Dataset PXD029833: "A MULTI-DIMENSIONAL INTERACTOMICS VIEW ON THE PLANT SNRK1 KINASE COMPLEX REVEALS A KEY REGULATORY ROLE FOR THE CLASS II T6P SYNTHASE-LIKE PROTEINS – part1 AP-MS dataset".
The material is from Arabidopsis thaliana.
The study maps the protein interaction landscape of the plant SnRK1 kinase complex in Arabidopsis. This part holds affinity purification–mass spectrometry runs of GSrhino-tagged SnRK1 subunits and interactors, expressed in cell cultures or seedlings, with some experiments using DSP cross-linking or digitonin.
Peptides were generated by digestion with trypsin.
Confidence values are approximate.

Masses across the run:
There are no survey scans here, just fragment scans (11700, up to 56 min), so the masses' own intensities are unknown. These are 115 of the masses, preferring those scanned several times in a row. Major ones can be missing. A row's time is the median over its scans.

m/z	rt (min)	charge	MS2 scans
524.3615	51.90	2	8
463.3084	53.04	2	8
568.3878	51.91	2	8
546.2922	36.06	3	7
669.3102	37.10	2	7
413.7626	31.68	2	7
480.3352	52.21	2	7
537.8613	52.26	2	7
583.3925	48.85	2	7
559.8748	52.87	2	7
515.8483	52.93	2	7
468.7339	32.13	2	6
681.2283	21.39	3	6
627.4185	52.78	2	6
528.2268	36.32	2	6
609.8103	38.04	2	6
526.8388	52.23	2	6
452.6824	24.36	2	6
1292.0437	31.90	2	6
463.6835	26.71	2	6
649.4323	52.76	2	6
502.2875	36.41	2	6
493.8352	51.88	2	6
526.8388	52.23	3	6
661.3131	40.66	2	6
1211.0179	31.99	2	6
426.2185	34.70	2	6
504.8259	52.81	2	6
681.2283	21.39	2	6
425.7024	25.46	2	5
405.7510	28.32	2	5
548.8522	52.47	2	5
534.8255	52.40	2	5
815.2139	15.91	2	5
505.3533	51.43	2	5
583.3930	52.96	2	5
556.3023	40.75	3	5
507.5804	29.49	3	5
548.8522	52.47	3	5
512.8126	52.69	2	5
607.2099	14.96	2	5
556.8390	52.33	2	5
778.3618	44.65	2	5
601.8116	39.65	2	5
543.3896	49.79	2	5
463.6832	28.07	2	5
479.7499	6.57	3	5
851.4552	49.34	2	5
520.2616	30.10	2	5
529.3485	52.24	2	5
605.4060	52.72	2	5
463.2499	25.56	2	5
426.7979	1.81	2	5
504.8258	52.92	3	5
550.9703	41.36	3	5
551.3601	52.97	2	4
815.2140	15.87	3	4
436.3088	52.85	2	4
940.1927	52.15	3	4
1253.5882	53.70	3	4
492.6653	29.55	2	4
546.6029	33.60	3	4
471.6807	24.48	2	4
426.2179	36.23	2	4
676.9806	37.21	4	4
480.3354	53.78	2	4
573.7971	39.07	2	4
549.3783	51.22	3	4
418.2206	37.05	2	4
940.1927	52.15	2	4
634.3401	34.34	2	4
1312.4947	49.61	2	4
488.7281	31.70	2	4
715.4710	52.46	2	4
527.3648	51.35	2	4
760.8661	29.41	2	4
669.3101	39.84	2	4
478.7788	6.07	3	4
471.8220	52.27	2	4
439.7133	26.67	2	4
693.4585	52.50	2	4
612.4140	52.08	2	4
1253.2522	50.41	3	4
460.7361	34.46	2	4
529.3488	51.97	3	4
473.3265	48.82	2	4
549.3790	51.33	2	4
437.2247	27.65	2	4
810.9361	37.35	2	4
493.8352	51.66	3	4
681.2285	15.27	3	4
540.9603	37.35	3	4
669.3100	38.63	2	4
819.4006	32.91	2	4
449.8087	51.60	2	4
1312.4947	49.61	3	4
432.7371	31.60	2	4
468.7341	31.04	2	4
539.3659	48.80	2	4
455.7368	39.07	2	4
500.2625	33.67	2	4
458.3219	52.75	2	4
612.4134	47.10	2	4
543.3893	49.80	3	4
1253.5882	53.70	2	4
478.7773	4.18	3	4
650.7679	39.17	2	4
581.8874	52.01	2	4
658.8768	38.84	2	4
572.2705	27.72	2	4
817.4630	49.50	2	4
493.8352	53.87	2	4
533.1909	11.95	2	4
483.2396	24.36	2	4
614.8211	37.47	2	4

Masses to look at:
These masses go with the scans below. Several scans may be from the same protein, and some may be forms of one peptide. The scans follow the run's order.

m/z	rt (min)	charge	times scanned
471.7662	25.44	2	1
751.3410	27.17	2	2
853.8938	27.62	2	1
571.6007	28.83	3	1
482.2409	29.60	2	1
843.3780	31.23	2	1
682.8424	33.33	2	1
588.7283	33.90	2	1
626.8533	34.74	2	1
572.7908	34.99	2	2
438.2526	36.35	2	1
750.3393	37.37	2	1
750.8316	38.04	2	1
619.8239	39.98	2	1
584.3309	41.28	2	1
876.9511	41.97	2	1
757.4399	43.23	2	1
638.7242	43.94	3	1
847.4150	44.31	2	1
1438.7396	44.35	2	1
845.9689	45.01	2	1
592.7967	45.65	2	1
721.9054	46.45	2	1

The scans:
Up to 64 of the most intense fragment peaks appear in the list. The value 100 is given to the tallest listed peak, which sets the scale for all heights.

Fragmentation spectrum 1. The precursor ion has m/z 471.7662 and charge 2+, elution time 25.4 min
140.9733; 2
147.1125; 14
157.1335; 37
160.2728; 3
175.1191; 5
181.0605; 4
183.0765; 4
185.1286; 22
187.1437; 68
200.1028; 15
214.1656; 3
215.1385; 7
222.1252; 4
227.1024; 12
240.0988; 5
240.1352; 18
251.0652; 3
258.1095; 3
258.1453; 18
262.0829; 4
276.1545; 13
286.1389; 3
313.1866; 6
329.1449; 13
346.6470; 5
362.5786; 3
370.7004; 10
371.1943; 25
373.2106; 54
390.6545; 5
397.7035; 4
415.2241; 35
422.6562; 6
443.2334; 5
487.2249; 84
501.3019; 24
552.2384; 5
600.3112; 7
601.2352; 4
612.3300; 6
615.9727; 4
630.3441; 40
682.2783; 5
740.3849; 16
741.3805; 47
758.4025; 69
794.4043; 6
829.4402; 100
Annotation: y1 +K at 147.11, y2 +E at 276.15, y3 +P at 373.21, y4 +K at 501.30, y5 +E at 630.34, y6 +Q at 758.40, y7 +A at 829.44, y7++ at 415.22, b2 +IA at 185.13, b3 +Q at 313.19, y2-H2O at 258.15, y5-H2O at 612.33, y6-NH3 at 741.38, y6-H2O++ at 370.70, y6-NH3++ at 371.19, a2 at 157.13, internal-AQ at 200.10, internal-PE at 227.10, internal-QE-H2O at 240.10, internal-QE at 258.11, internal-AQE at 329.14
Proposed peptide: IAQEKPEK (99%)
Source protein: Protein IQ-DOMAIN 29 (IQD29, A0A1P8B0B7)

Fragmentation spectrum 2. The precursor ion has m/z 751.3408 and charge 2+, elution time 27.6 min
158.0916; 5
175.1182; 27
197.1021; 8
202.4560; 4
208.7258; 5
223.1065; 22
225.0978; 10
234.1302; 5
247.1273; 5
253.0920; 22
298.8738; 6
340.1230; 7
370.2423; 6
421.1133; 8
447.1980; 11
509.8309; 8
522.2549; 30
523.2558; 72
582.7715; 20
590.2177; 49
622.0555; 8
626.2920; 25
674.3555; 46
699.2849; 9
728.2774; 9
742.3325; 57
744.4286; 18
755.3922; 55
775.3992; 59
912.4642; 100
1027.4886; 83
Annotation: y1 +R at 175.12, y6 at 674.36, y7 +T at 775.40, y8 +H at 912.46, y9 +D at 1027.49, y10++ +H at 582.77, y11++ +S at 626.29, b5 at 590.22, y1-NH3 at 158.09, a2 at 223.11, precursor-H2O++ at 742.33, internal-SH-CO at 197.10, internal-SH at 225.10, internal-HD at 253.09, internal-SHD at 340.12
Proposed peptide: SYSHDHTGNLTNR (99%)
Source protein: Cyclin-dependent kinase C-2 (CDKC-2, Q8W4P1) (or a close relative)

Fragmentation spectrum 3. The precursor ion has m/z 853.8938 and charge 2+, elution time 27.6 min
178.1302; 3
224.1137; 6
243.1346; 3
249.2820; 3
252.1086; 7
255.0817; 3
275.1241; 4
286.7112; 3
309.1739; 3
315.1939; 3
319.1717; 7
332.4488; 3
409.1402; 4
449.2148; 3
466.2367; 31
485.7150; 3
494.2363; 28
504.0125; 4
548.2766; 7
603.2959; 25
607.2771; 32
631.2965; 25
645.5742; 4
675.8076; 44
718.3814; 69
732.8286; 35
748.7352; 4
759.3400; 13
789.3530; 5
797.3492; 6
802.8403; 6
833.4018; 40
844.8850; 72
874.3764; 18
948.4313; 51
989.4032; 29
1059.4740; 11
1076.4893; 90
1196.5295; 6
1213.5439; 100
Annotation: y3 +SGR at 319.17, y5 +TQ at 548.28, y7 +GL at 718.38, y8 +D at 833.40, y9 +D at 948.43, y10 +Q at 1076.49, y11 +H at 1213.54, y11++ at 607.28, y12++ +H at 675.81, y13++ +N at 732.83, y14++ +E at 797.35, b2 +IE at 243.13, b4 +NH at 494.24, b5 +H at 631.30, b6 +Q at 759.34, b7 +D at 874.38, b8 +D at 989.40, y10-NH3 at 1059.47, y11-NH3 at 1196.53, a4 at 466.24, a5 at 603.30, precursor-H2O++ at 844.89, internal-NH-CO at 224.11, internal-NH at 252.11, internal-HH at 275.12
Proposed peptide: IENHHQDDGLTQSGR (99%)
Source protein: Protein IQ-DOMAIN 29 (IQD29, A0A1P8B0B7)

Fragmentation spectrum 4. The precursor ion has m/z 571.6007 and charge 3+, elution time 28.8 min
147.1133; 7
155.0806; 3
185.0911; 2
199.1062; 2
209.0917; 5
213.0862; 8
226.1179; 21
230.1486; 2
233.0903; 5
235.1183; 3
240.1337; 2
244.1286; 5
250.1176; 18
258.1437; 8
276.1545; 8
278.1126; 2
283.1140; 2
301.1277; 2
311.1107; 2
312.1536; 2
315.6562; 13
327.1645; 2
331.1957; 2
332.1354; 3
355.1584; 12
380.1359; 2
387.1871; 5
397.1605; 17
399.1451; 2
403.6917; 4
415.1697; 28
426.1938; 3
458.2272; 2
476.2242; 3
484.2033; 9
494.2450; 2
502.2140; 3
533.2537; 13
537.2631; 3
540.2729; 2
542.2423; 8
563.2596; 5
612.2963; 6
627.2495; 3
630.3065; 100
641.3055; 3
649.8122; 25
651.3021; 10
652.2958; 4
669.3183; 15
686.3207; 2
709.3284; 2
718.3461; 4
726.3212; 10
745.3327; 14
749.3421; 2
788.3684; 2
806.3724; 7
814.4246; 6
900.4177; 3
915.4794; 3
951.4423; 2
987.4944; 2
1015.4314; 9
Annotation: y1 +K at 147.11, y2 +E at 276.15, y5 +GAE at 533.25, y6 +P at 630.31, y6++ at 315.66, y7 +D at 745.33, y9++ +NK at 494.25, y12++ +PDV at 649.81, y13++ +H at 718.35, b2 +NY at 278.11, b3 +H at 415.17, b5 +PD at 627.25, b6 +V at 726.32, b9++ +NKD at 542.24, y2-H2O at 258.14, y3-H2O at 387.19, y4-H2O at 458.23, y6-H2O at 612.30, y12-NH3++ at 641.31, y13-H2O++ at 709.33, b3-H2O at 397.16, b8-NH3++ at 476.22, a2 at 250.12, internal-PG at 155.08, internal-PD-CO at 185.09, internal-PD at 213.09, internal-PGA at 226.12, internal-HP at 235.12, internal-KD at 244.13, internal-YH at 301.13, internal-PDV at 312.15, internal-PGAE at 355.16, internal-PDVN at 426.19, internal-PGAEE at 484.20, internal-PDVNKD at 669.32
Proposed peptide: NYHPDVNKDPGAEEK (99%)
Source protein: Chaperone protein dnaJ A6, chloroplastic (DJA6, Q9SJZ7)

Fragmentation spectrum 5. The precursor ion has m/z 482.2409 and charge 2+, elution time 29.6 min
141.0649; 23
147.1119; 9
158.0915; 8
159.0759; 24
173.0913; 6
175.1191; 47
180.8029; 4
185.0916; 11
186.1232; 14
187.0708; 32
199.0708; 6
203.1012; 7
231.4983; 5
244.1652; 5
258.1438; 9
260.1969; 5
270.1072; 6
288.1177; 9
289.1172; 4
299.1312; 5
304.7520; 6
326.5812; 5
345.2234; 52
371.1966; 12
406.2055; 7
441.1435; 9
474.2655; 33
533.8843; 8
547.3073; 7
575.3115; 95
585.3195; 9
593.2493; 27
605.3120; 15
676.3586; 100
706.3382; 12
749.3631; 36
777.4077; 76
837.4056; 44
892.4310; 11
Annotation: y1 +R at 175.12, y3 +GL at 345.22, y4 +E at 474.27, y5 +T at 575.31, y6 +T at 676.36, y7 +T at 777.41, y8 +D at 892.43, b2 +AD at 187.07, b3 +T at 288.12, y1-NH3 at 158.09, b3-H2O at 270.11, a2 at 159.08, internal-TT-H2O at 185.09, internal-TT at 203.10
Proposed peptide: ADTTTEGLR (99%)
Source protein: UBP1-associated protein 2C (UBA2C, Q9LKA4)

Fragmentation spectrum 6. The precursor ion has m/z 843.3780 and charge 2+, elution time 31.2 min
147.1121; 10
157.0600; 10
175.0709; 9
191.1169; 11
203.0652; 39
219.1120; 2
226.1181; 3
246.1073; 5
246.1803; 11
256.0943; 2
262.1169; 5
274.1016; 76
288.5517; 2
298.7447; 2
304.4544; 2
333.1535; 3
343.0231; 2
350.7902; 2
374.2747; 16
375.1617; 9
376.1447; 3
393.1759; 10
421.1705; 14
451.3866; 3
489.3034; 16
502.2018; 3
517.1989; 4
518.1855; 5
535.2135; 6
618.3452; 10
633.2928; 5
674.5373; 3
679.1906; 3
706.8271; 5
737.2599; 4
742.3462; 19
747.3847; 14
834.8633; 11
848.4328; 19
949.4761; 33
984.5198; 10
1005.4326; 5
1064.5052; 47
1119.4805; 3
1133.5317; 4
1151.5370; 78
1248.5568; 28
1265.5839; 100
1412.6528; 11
Annotation: y1 +K at 147.11, y2 +V at 246.18, y3 +K at 374.27, y4 +D at 489.30, y5 +E at 618.35, y6 +E at 747.38, y7 +T at 848.43, y8 +T at 949.48, y9 +D at 1064.51, y10 +S at 1151.54, y11 +N at 1265.58, y11++ at 633.29, y12 +F at 1412.65, y12++ at 706.83, y13++ +A at 742.35, b2 +SD at 203.07, b3 +A at 274.10, b4 +F at 421.17, b5 +N at 535.21, y10-H2O at 1133.53, y11-NH3 at 1248.56, b3-H2O at 256.09, b5-H2O at 517.20, b5-NH3 at 518.19, a2 at 175.07, a3 at 246.11, a4 at 393.18, precursor-NH3++ at 834.86, internal-AF-CO at 191.12, internal-AF at 219.11, internal-FN at 262.12, internal-AFN at 333.15
Proposed peptide: SDAFNSDTTEEDKVK (99%)
Source protein: 5'-3' exoribonuclease 3 (XRN3, Q9FQ03)

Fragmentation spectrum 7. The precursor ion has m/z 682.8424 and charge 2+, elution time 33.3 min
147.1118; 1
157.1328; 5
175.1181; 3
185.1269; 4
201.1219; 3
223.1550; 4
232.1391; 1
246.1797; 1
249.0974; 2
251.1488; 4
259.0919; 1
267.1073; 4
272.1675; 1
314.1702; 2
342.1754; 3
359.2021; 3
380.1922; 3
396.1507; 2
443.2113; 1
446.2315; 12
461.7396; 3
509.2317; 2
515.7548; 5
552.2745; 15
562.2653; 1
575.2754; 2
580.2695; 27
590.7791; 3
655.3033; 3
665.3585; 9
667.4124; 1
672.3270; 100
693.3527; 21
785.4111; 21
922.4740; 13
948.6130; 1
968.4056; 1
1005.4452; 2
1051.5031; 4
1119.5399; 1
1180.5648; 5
Annotation: y1 +R at 175.12, y3 +PS at 359.20, y4 +S at 446.23, y5 +E at 575.28, y6 +P at 672.33, y7 +I at 785.41, y8 +H at 922.47, y8++ at 461.74, y9 +E at 1051.50, y10 +E at 1180.56, y10++ at 590.78, b2 +AL at 185.13, b3 +E at 314.17, b4 +E at 443.21, b5 +H at 580.27, b6 +I at 693.35, b10++ at 552.27, y3-NH3 at 342.18, y6-NH3 at 655.30, b5-H2O at 562.27, a2 at 157.13, a6 at 665.36, internal-HI-CO at 223.16, internal-EH-H2O at 249.10, internal-HI at 251.15, internal-EE at 259.09, internal-EH at 267.11, internal-EHI at 380.19, internal-EEH at 396.15, internal-LEEH at 509.23
Proposed peptide: ALEEHIPESPSR (99%)
Source protein: Elongator complex protein 1 (ELP1, Q9FNA4)

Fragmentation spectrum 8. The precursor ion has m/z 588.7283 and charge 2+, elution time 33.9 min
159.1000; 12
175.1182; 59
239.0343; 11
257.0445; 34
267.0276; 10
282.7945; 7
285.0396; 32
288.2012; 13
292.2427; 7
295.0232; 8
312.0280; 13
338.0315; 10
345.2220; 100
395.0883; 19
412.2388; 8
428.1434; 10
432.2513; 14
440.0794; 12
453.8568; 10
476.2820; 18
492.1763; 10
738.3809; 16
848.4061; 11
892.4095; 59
Annotation: no assignments
Proposed peptide: unassigned

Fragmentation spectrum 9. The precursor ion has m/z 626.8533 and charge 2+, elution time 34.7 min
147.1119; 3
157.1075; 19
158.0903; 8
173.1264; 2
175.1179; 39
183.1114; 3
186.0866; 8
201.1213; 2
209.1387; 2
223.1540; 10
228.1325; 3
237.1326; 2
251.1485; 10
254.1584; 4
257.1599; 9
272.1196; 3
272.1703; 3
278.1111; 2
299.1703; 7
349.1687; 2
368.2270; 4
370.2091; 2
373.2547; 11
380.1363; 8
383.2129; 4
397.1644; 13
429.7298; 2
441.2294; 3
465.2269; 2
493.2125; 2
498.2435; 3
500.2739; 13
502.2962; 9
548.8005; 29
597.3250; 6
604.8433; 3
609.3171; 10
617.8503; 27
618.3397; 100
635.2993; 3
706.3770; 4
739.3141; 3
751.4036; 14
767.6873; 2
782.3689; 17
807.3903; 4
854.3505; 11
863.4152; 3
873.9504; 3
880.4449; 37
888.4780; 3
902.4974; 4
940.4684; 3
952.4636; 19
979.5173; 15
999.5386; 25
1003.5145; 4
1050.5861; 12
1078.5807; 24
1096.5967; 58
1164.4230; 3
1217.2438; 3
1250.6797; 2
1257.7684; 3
Annotation: y1 +R at 175.12, y3 +VV at 373.25, y4 +E at 502.30, y8 at 902.50, y9 +P at 999.54, y9++ at 500.27, y10 +P at 1096.60, y10++ at 548.80, b2 +RP at 254.16, b7 at 751.40, b8 +E at 880.44, b9 +V at 979.52, b10 +V at 1078.58, y1-H2O at 157.11, y1-NH3 at 158.09, y2-NH3 at 257.16, b2-NH3 at 237.13, b8-NH3 at 863.42, a10 at 1050.59, precursor-H2O++ at 617.85, precursor-NH3++ at 618.34
Proposed peptide: RPPGLTEEVVR (99%)
Source protein: DEAD-box ATP-dependent RNA helicase 28 (RH28, Q9ZRZ8)

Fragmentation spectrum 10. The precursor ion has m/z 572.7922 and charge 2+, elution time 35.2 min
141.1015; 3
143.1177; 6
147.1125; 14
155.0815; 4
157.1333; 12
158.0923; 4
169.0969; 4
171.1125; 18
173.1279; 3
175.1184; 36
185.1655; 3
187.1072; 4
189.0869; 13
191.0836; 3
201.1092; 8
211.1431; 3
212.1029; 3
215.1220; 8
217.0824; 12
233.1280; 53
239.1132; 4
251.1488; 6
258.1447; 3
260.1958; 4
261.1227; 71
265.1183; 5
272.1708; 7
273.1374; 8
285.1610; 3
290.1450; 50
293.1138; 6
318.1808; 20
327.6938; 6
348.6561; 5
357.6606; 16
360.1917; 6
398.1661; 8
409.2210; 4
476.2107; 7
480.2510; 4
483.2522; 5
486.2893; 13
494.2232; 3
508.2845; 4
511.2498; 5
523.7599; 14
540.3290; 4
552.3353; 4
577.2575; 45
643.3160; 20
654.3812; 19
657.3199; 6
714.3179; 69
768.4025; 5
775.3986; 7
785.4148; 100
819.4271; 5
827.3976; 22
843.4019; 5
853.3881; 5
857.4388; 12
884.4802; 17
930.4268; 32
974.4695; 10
Annotation: y1 +R at 175.12, y2 +D at 290.15, y4 +AD at 476.21, y5 +T at 577.26, y6 +H at 714.32, y6++ at 357.66, y7 +L at 827.40, y8 +F at 974.47, b2 +VA at 171.11, b3 +F at 318.18, y1-NH3 at 158.09, y6-H2O++ at 348.66, a2 at 143.12
Proposed peptide: VAFLHTADDR (99%)
Source protein: Elongator complex protein 1 (ELP1, Q9FNA4)

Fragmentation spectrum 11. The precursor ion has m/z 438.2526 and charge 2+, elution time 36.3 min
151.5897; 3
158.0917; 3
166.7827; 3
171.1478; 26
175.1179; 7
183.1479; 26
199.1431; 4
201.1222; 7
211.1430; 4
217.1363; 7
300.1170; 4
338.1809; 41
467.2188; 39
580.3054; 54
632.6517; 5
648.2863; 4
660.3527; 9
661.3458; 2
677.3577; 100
Annotation: y1 +R at 175.12, y2 +Y at 338.18, y3 +E at 467.22, y4 +I at 580.31, y5 +P at 677.36, b2 +VV at 199.14, y1-NH3 at 158.09, a2 at 171.15, internal-PI-CO at 183.15, internal-PI at 211.14
Proposed peptide: VVPIEYR (99%)
Source protein: 60S ribosomal export protein NMD3 (AT9943_LOCUS6298, A0A7G2EB84)

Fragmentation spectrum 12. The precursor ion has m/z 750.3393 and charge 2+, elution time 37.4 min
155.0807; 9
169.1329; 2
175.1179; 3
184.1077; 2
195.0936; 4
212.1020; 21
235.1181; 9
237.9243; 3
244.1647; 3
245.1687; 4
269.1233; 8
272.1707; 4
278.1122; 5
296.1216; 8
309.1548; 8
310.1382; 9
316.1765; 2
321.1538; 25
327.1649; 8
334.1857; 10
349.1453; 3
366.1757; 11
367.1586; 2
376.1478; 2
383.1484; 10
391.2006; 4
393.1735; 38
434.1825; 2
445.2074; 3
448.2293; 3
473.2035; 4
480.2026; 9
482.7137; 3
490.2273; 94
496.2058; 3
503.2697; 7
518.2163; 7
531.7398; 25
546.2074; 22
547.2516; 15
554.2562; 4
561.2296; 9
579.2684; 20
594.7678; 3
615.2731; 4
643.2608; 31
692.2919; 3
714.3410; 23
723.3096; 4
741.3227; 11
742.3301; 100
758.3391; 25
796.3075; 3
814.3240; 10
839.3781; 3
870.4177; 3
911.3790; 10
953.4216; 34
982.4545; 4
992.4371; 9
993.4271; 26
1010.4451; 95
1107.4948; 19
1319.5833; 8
Annotation: y2 +NY at 296.12, y3 +P at 393.17, y4 +P at 490.23, y5 +G at 547.25, y7 +PN at 758.34, b3 +VPH at 334.19, b4 +G at 391.20, b5 +G at 448.23, b6 +M at 579.27, b7 +Y at 742.33, b8 +P at 839.38, b9 +N at 953.42, b10 +G at 1010.45, b11 +P at 1107.49, b11++ at 554.26, y2-H2O at 278.11, y3-NH3 at 376.15, y4-NH3 at 473.20, y13-NH3++ at 692.29, b3-H2O at 316.18, b10-H2O at 992.44, b10-NH3 at 993.43, a2 at 169.13, a10 at 982.45, precursor-H2O++ at 741.32, internal-GP at 155.08, internal-PN-CO at 184.11, internal-PN at 212.10, internal-PH at 235.12, internal-PNG at 269.12, internal-PPN at 309.15, internal-PNGP at 366.18, internal-HGGM at 383.15, internal-PHGGM at 480.20, internal-PHGGMY at 643.26
Proposed peptide: VPHGGMYPNGPPNY (99%)
Source protein: UBP1-associated protein 2C (UBA2C, Q9LKA4)

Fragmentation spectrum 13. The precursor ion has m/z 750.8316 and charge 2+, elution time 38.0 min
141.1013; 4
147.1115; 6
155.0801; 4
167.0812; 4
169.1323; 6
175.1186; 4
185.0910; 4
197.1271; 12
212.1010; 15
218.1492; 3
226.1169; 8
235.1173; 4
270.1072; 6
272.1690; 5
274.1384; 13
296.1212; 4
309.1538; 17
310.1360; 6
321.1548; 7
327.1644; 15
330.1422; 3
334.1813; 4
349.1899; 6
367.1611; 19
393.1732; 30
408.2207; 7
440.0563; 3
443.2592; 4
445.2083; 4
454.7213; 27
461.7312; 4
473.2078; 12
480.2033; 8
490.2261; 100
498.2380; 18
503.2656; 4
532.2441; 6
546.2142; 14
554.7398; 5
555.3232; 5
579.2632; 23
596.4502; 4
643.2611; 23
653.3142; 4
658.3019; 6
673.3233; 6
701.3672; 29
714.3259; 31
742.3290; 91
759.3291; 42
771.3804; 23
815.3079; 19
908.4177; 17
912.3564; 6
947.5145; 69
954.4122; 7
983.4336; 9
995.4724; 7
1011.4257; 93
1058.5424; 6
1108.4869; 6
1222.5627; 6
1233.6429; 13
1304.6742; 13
Against scan 12, this peptide measures about 0.98 Da heavier. The peaks in common include scan 12's b3, b6, b7, y2, y3 and y4. Moved by the same mass, divided by the ion's charge: scan 12's b9 to 954.41, b10 to 1011.43, b11 to 1108.49, b11++ to 554.74, y7 to 759.33.
Annotation: y2 +NY at 296.12, y3 +P at 393.17, y4 +P at 490.23, y7 +PN[Deamidated]G at 759.33, b2 +VP at 197.13, b3 +H at 334.18, b6 +GGM at 579.26, b7 +Y at 742.33, b9 +PN[Deamidated] at 954.41, b10 +G at 1011.43, b11 +P at 1108.49, b11++ at 554.74, y4-NH3 at 473.21, a2 at 169.13, a10 at 983.43, internal-GP at 155.08, internal-PN at 212.10, internal-PH at 235.12, internal-PN[Deamidated]G at 270.11, internal-PPN at 309.15, internal-PN[Deamidated]GP at 367.16, internal-PHGGMY at 643.26
Proposed peptide: VPHGGMYPN[Deamidated]GPPNY (95%)
Source protein: UBP1-associated protein 2C (UBA2C, Q9LKA4)

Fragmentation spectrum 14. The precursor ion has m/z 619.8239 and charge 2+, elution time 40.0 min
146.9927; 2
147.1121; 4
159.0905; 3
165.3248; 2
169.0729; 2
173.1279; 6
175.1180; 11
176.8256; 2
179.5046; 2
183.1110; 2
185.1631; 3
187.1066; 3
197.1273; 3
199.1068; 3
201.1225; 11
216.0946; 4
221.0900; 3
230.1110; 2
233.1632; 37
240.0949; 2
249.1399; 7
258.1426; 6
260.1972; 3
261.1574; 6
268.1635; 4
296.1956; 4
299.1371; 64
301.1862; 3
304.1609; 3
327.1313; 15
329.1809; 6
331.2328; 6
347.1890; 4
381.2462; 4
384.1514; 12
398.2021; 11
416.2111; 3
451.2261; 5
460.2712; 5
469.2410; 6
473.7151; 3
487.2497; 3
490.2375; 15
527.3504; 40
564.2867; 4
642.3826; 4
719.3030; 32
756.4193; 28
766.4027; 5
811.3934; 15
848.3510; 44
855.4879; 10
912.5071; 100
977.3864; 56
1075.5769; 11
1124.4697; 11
Annotation: y1 +K at 147.11, y2 +L at 260.20, y3 +A at 331.23, y5 +PV at 527.35, y6 +D at 642.38, y7 +N at 756.42, y8 +V at 855.49, y9 +G at 912.51, y10 +Y at 1075.58, b2 +YY at 327.13, b3 +G at 384.15, a2 at 299.14, internal-PV at 197.13, internal-YG at 221.09, internal-PVA at 268.16, internal-PVAL at 381.25
Proposed peptide: YYGVNDPVALK (99%)
Source protein: Zinc finger CCCH domain-containing protein 25 (At2g29580, Q9ZW36)

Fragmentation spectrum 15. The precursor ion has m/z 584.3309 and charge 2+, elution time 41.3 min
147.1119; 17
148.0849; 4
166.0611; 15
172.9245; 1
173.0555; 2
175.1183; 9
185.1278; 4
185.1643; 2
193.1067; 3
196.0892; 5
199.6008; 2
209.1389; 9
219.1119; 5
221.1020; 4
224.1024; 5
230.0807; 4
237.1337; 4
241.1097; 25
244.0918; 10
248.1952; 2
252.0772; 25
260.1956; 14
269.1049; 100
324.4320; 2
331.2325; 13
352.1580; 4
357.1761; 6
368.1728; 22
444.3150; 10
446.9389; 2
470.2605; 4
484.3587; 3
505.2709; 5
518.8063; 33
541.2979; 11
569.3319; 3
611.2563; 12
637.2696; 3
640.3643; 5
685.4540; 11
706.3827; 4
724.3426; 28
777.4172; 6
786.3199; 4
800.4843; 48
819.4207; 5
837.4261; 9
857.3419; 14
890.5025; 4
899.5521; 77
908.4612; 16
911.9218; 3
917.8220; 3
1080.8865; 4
Annotation: y1 +K at 147.11, y2 +L at 260.20, y3 +A at 331.23, y4 +L at 444.32, y7 +GAL at 685.45, y8 +D at 800.48, y9 +V at 899.55, y10++ +H at 518.81, b2 +MH at 269.10, b3 +V at 368.17, b6 +DGA at 611.26, b7 +L at 724.34, b8 +L at 837.43, b9 +A at 908.46, b8-H2O at 819.42, a2 at 241.11, internal-DG at 173.06, internal-AL at 185.13, internal-HV-CO at 209.14, internal-HV at 237.13, internal-DGA at 244.09, internal-HVD at 352.16, internal-DGAL at 357.18
Proposed peptide: MHVDGALLALK (99%)
Source protein: UBP1-associated protein 2C (UBA2C, Q9LKA4)

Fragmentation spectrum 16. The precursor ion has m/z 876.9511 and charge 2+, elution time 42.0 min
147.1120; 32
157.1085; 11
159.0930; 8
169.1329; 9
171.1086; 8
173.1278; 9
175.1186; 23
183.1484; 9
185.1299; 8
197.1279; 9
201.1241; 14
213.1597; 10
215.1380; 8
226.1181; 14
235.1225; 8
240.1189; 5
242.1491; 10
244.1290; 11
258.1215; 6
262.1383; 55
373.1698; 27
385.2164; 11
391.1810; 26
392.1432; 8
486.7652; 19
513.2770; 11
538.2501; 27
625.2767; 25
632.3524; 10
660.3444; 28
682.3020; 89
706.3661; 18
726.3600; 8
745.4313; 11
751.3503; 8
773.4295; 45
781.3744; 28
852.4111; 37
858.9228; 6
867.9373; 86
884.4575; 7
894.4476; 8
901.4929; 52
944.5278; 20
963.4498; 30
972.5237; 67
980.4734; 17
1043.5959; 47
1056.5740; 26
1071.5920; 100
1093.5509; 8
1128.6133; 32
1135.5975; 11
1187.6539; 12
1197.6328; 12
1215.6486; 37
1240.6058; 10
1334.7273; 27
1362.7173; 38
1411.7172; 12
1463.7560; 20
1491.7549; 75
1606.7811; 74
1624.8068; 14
Annotation: y1 +K at 147.11, y2 +D at 262.14, y3 +E at 391.18, y4 +F at 538.25, y5 +S at 625.28, y6 +G at 682.30, y7 +V at 781.37, y8 +A at 852.41, y9 +Q at 980.47, y10 +I at 1093.55, b3 +RVE at 385.22, b4 +Q at 513.28, b5 +F at 660.34, b6 +I at 773.43, b7 +Q at 901.49, b8 +A at 972.52, b8++ at 486.77, b9 +V at 1071.59, b10 +G at 1128.61, b11 +S at 1215.65, b12 +F at 1362.72, b13 +E at 1491.75, b14 +D at 1606.78, y2-H2O at 244.13, y3-H2O at 373.17, b7-NH3 at 884.46, b11-H2O at 1197.63, a5 at 632.35, a6 at 745.43, a8 at 944.53, a9 at 1043.60, a11 at 1187.65, a13 at 1463.76, precursor-H2O++ at 867.94, internal-IQ at 242.15, internal-FED at 392.14
Proposed peptide: RVEQFIQAVGSFEDK (99%)
Source protein: 5'-3' exoribonuclease 3 (XRN3, Q9FQ03)

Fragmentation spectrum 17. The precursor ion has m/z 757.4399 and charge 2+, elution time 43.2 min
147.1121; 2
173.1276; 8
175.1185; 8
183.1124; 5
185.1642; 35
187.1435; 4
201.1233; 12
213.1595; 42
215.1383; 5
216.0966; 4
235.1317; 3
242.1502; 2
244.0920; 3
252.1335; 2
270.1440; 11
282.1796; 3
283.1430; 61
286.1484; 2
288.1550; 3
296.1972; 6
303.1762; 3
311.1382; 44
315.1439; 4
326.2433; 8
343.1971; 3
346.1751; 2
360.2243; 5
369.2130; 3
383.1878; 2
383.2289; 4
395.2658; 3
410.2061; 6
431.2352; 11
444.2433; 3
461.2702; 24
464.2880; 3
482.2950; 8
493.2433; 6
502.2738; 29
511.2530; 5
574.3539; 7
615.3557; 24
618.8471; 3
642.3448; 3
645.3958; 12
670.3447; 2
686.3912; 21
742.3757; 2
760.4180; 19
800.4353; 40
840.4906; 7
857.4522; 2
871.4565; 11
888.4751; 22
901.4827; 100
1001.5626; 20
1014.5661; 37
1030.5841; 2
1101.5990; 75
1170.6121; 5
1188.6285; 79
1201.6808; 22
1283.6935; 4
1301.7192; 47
Annotation: y1 +R at 175.12, y2 +Q at 303.18, y3 +Q at 431.24, y4 +A at 502.27, y5 +L at 615.36, y6 +A at 686.39, y7 +N at 800.44, y8 +T at 901.48, y9 +I at 1014.57, y10 +S at 1101.60, y11 +S at 1188.63, y12 +L at 1301.72, b2 +LV at 213.16, b3 +L at 326.24, y2-NH3 at 286.15, y11-H2O at 1170.61, y12-H2O at 1283.69, b4-H2O at 395.27, b5-H2O at 482.30, a2 at 185.16, internal-LS-CO at 173.13, internal-LS-H2O at 183.11, internal-IT-CO at 187.14, internal-LS at 201.12, internal-IT at 215.14, internal-TN at 216.10, internal-LSS-H2O at 270.14, internal-LSS at 288.16
Proposed peptide: LVLSSITNALAQQR (99%)
Source protein: Elongator complex protein 1 (ELP1, Q9FNA4)
Likely co-fragmented peptide: FYVTLQDAITNVK, charge 2, m/z 756.41; its peaks: y1 at 147.11, b2 at 311.14, y3 at 360.22, b3 at 410.21, y4 at 461.27, b4 at 511.25, y5 at 574.35, y6 at 645.40, y7 at 760.42, y8 at 888.48, y9 at 1001.56, y11 at 1201.68

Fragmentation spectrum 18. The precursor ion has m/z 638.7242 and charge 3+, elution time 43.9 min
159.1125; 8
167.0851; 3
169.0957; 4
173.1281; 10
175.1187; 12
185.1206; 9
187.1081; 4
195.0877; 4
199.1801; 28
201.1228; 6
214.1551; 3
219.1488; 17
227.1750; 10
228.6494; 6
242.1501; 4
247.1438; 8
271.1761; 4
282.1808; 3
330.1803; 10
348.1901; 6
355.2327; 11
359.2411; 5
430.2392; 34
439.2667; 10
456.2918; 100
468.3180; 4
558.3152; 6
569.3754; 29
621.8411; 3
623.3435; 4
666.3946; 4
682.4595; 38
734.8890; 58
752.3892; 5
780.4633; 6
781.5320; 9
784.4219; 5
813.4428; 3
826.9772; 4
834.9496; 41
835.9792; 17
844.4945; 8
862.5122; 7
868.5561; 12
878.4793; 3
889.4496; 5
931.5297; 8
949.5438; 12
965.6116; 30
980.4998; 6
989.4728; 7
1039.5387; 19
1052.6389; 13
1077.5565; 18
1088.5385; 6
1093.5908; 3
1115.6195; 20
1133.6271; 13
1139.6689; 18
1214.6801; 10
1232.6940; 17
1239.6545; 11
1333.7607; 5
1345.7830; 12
Annotation: y1 +R at 175.12, y3 +AL at 359.24, y4 +P at 456.29, y4++ at 228.65, y5 +I at 569.38, y6 +L at 682.46, y7 +V at 781.53, y8 +S at 868.56, y9 +P at 965.61, y10 +S at 1052.64, y11 +S at 1139.67, y13 +GH at 1333.76, y15++ +LL at 780.46, y16++ +Q at 844.49, b2 +LI at 227.18, b3 +Q at 355.23, b4 +L at 468.32, b8 at 862.51, b9 +S at 949.54, b11 +PS at 1133.63, b12 +V at 1232.69, b13 +L at 1345.78, y2-NH3 at 271.18, y4-NH3 at 439.27, y16-NH3++ at 835.98, b9-H2O at 931.53, b11-H2O at 1115.62, b11-H2O++ at 558.32, b12-H2O at 1214.68, a2 at 199.18, internal-SV-CO at 159.11, internal-PA at 169.10, internal-SV at 187.11, internal-GH at 195.09, internal-IQ-CO at 214.16, internal-IQ at 242.15, internal-IPA at 282.18
Proposed peptide: LIQLLGHSSPSVLIPALR (99%)
Source protein: Importin subunit alpha-3 (IMPA3, O04294)

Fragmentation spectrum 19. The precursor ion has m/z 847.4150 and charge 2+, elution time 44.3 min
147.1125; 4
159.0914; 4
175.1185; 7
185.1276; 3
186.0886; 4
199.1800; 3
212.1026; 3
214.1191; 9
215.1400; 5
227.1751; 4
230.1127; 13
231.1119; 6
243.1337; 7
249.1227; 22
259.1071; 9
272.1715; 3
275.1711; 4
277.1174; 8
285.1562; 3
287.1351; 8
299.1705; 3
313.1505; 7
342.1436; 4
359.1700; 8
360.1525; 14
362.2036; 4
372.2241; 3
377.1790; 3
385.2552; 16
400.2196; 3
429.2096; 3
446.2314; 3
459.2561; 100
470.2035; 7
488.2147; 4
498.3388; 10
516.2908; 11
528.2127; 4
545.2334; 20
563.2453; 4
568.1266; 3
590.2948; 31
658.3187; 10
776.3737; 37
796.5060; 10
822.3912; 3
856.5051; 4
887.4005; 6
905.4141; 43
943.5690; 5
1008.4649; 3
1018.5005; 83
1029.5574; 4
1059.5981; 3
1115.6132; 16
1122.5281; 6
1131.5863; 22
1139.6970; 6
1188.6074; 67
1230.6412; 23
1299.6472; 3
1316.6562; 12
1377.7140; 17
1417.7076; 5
Annotation: y1 +K at 147.11, y3 +GA at 275.17, y4 +S at 362.20, y5 +P at 459.26, y6 +M at 590.29, y7 +W at 776.37, y8 +E at 905.41, y9 +L at 1018.50, y10 +I at 1131.59, y11 +G at 1188.61, y12 +Q at 1316.66, y13 +T at 1417.71, b2 +EF at 277.12, b5 +TQG at 563.25, y8-H2O at 887.40, y12-NH3 at 1299.65, b2-H2O at 259.11, b3-H2O at 360.15, b4-H2O at 488.21, b5-H2O at 545.23, b6-H2O at 658.32, a2 at 249.12, internal-QG at 186.09, internal-IL-CO at 199.18, internal-TQ-H2O at 212.10, internal-LE-CO at 215.14, internal-IL at 227.18, internal-TQ at 230.11, internal-LE at 243.13, internal-TQG at 287.14, internal-QGI at 299.17, internal-PSGA at 313.15, internal-FTQ-H2O at 359.17, internal-FTQ at 377.18, internal-TQGI at 400.22, internal-LEW at 429.21, imm(W) at 159.09
Proposed peptide: EFTQGILEWMPSGAK (99%)
Source protein: Elongator complex protein 1 (ELP1, Q9FNA4)

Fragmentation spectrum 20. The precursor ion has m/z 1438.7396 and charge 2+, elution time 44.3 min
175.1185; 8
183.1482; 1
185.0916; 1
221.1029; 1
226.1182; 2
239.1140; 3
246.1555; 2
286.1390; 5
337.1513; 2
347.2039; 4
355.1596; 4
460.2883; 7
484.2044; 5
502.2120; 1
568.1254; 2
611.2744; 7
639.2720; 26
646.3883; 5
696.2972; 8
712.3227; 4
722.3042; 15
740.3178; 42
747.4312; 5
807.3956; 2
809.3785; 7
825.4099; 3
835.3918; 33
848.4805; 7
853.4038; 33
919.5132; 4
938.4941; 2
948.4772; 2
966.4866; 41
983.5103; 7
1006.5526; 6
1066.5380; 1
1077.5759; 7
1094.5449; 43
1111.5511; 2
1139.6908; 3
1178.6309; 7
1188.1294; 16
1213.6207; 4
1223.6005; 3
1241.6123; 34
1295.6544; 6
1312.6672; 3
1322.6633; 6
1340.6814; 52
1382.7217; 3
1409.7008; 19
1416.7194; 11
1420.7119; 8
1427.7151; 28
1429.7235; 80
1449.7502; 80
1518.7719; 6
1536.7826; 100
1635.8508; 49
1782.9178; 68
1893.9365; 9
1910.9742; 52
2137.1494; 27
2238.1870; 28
Annotation: y1 +R at 175.12, y2 +A at 246.16, y3 +T at 347.20, y4 +L at 460.29, y6 +SV at 646.39, y7 +T at 747.43, y8 +T at 848.48, y9 +A at 919.51, y10 +S at 1006.55, y12 +TA at 1178.63, y15 +PSS at 1449.75, y16 +S at 1536.78, y17 +V at 1635.85, y18 +F at 1782.92, y19 +Q at 1910.97, y21 +IL at 2137.15, y22 +T at 2238.19, y23++ +H at 1188.13, b2 +[Acetyl]-AA at 185.09, b3 +T at 286.14, b5 +SE at 502.21, b6 +H at 639.27, b7 +T at 740.32, b8 +I at 853.40, b9 +L at 966.49, b10 +Q at 1094.54, b11 +F at 1241.61, b12 +V at 1340.68, b13 +S at 1427.72, y16-H2O at 1518.77, y19-NH3 at 1893.94, b4-H2O at 355.16, b5-H2O at 484.20, b7-H2O at 722.30, b8-H2O at 835.39, b9-H2O at 948.48, b11-H2O at 1223.60, b12-H2O at 1322.66, b13-H2O at 1409.70, a6 at 611.27, a7 at 712.32, a8 at 825.41, a9 at 938.49, a11 at 1213.62, precursor-H2O++ at 1429.72, internal-HT-H2O at 221.10, internal-HT at 239.11
Proposed peptide: [Acetyl]-AATSEHTILQFVSPSSTASATTSVLTAR (99%)
Source protein: Eukaryotic translation initiation factor 3 subunit F (TIF3F1, O04202)

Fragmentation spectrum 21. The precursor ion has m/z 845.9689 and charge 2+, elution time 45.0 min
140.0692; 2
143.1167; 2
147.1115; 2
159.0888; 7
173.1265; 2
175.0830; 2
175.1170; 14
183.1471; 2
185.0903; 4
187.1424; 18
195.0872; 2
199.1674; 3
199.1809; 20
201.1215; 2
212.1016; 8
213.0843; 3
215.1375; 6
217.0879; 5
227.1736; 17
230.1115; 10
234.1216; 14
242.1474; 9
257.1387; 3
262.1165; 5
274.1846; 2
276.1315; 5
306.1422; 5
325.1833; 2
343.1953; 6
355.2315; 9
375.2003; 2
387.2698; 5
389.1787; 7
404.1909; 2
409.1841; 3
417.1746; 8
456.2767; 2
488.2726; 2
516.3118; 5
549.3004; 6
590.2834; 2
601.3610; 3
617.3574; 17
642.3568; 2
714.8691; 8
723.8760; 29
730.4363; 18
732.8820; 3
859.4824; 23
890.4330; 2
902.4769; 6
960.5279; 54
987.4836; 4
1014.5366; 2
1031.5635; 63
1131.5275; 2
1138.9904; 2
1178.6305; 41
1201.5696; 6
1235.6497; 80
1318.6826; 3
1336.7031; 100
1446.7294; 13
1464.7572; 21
Annotation: y1 +R at 175.12, y2 +V at 274.18, y3 +L at 387.27, y4 +E at 516.31, y5 +T at 617.36, y6 +I at 730.44, y7 +E at 859.48, y8 +T at 960.53, y9 +A at 1031.56, y10 +F at 1178.63, y11 +G at 1235.65, y12 +T at 1336.70, y13 +Q at 1464.76, y13++ at 732.88, b2 +LL at 227.17, b3 +Q at 355.23, b4 +T at 456.28, y9-NH3 at 1014.54, y12-H2O at 1318.68, y13-H2O++ at 723.88, b6-H2O at 642.36, a2 at 199.18, internal-IT-CO at 187.14, internal-QT-H2O at 212.10, internal-IT at 215.14, internal-QT at 230.11, internal-LQ at 242.15, internal-GFA at 276.13, internal-TGF at 306.14, internal-LQT-H2O at 325.18, internal-LQT at 343.20
Proposed peptide: LLQTGFATEITELVR (99%)
Source protein: DEAD-box ATP-dependent RNA helicase 28 (RH28, Q9ZRZ8)

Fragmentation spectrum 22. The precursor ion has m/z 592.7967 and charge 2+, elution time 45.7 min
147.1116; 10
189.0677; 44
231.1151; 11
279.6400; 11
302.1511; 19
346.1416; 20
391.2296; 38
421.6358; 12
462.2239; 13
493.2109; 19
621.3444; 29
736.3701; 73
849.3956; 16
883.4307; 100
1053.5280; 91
Annotation: y1 +K at 147.11, y3 +MI at 391.23, y5 +MV at 621.34, y6 +D at 736.37, y7 +F at 883.43, y9 +GL at 1053.53, b2 +MG at 189.07, b3 +L at 302.15, internal-MV at 231.12, internal-DMV at 346.14, internal-FDMV at 493.21
Proposed peptide: MGLFDMVMIK (99%)
Source protein: Nicotinate-nucleotide pyrophosphorylase [carboxylating], chloroplastic (QPT, Q9ZU32)

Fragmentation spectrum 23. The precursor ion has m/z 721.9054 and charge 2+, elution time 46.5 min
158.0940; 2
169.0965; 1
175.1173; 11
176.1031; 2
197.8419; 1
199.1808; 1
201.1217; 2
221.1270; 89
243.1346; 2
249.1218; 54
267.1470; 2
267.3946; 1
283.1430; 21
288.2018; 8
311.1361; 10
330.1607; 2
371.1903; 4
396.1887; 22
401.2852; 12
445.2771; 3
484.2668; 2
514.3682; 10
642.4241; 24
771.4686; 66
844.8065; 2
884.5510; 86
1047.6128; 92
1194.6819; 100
Annotation: y1 +R at 175.12, y2 +L at 288.20, y3 +I at 401.29, y4 +L at 514.37, y5 +Q at 642.42, y6 +E at 771.47, y7 +L at 884.55, y8 +Y at 1047.61, y9 +F at 1194.68, b2 +TF at 249.12, b3 +F at 396.19, y1-NH3 at 158.09, a2 at 221.13, internal-LE at 243.13, internal-FY-CO at 283.14, internal-FY at 311.14, internal-LEQ at 371.19
Proposed peptide: TFFYLEQLILR (99%)
Source protein: 60S ribosomal export protein NMD3 (AT9943_LOCUS6298, A0A7G2EB84)

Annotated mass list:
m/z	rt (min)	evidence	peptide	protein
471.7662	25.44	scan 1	IAQEKPEK	IQD29
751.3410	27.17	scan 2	SYSHDHTGNLTNR	CDKC-2 (or a close relative)
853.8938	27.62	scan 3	IENHHQDDGLTQSGR	IQD29
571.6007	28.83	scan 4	NYHPDVNKDPGAEEK	DJA6
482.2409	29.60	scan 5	ADTTTEGLR	UBA2C
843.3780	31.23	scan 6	SDAFNSDTTEEDKVK	XRN3
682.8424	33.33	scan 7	ALEEHIPESPSR	ELP1
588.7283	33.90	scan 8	not assigned	-
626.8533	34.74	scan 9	RPPGLTEEVVR	RH28
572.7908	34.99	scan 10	VAFLHTADDR	ELP1
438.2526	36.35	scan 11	VVPIEYR	60S ribosomal export protein NMD3 (A0A7G2EB84)
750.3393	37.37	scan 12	VPHGGMYPNGPPNY	UBA2C
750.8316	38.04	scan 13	VPHGGMYPN[Deamidated]GPPNY	UBA2C
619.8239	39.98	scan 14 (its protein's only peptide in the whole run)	YYGVNDPVALK	At2g29580 (rests on one peptide)
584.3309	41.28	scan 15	MHVDGALLALK	UBA2C
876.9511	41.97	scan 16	RVEQFIQAVGSFEDK	XRN3
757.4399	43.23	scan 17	LVLSSITNALAQQR	ELP1
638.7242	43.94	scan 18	LIQLLGHSSPSVLIPALR	IMPA3
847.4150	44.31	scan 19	EFTQGILEWMPSGAK	ELP1
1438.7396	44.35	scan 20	[Acetyl]-AATSEHTILQFVSPSSTASATTSVLTAR	TIF3F1
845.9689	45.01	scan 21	LLQTGFATEITELVR	RH28
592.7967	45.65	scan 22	MGLFDMVMIK	QPT
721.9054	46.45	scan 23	TFFYLEQLILR	60S ribosomal export protein NMD3 (A0A7G2EB84)

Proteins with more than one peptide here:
- Scans 1 and 3: 2 peptides of Protein IQ-DOMAIN 29 (IQD29, A0A1P8B0B7). These scans cover residues 493-507 and 531-538 of its 597 residues.
- Scans 5, 12, 13 and 15: 3 peptides of UBP1-associated protein 2C (UBA2C, Q9LKA4). These scans cover residues 84-92, 124-134 and 391-404 of its 404 residues.
- Scans 6 and 16: 2 peptides of 5'-3' exoribonuclease 3 (XRN3, Q9FQ03). These scans cover residues 389-403 and 518-532 of its 1020 residues.
- Scans 7, 10, 17 and 19: 4 peptides of Elongator complex protein 1 (ELP1, Q9FNA4). These scans cover residues 222-236, 709-722, 816-827 and 1094-1103 of its 1319 residues.
- Scans 9 and 21: 2 peptides of DEAD-box ATP-dependent RNA helicase 28 (RH28, Q9ZRZ8). These scans cover residues 325-339 and 380-390 of its 789 residues.
- Scans 11 and 23: 2 peptides of 60S ribosomal export protein NMD3 (AT9943_LOCUS6298, A0A7G2EB84). These scans cover residues 293-303 and 340-346 of its 637 residues.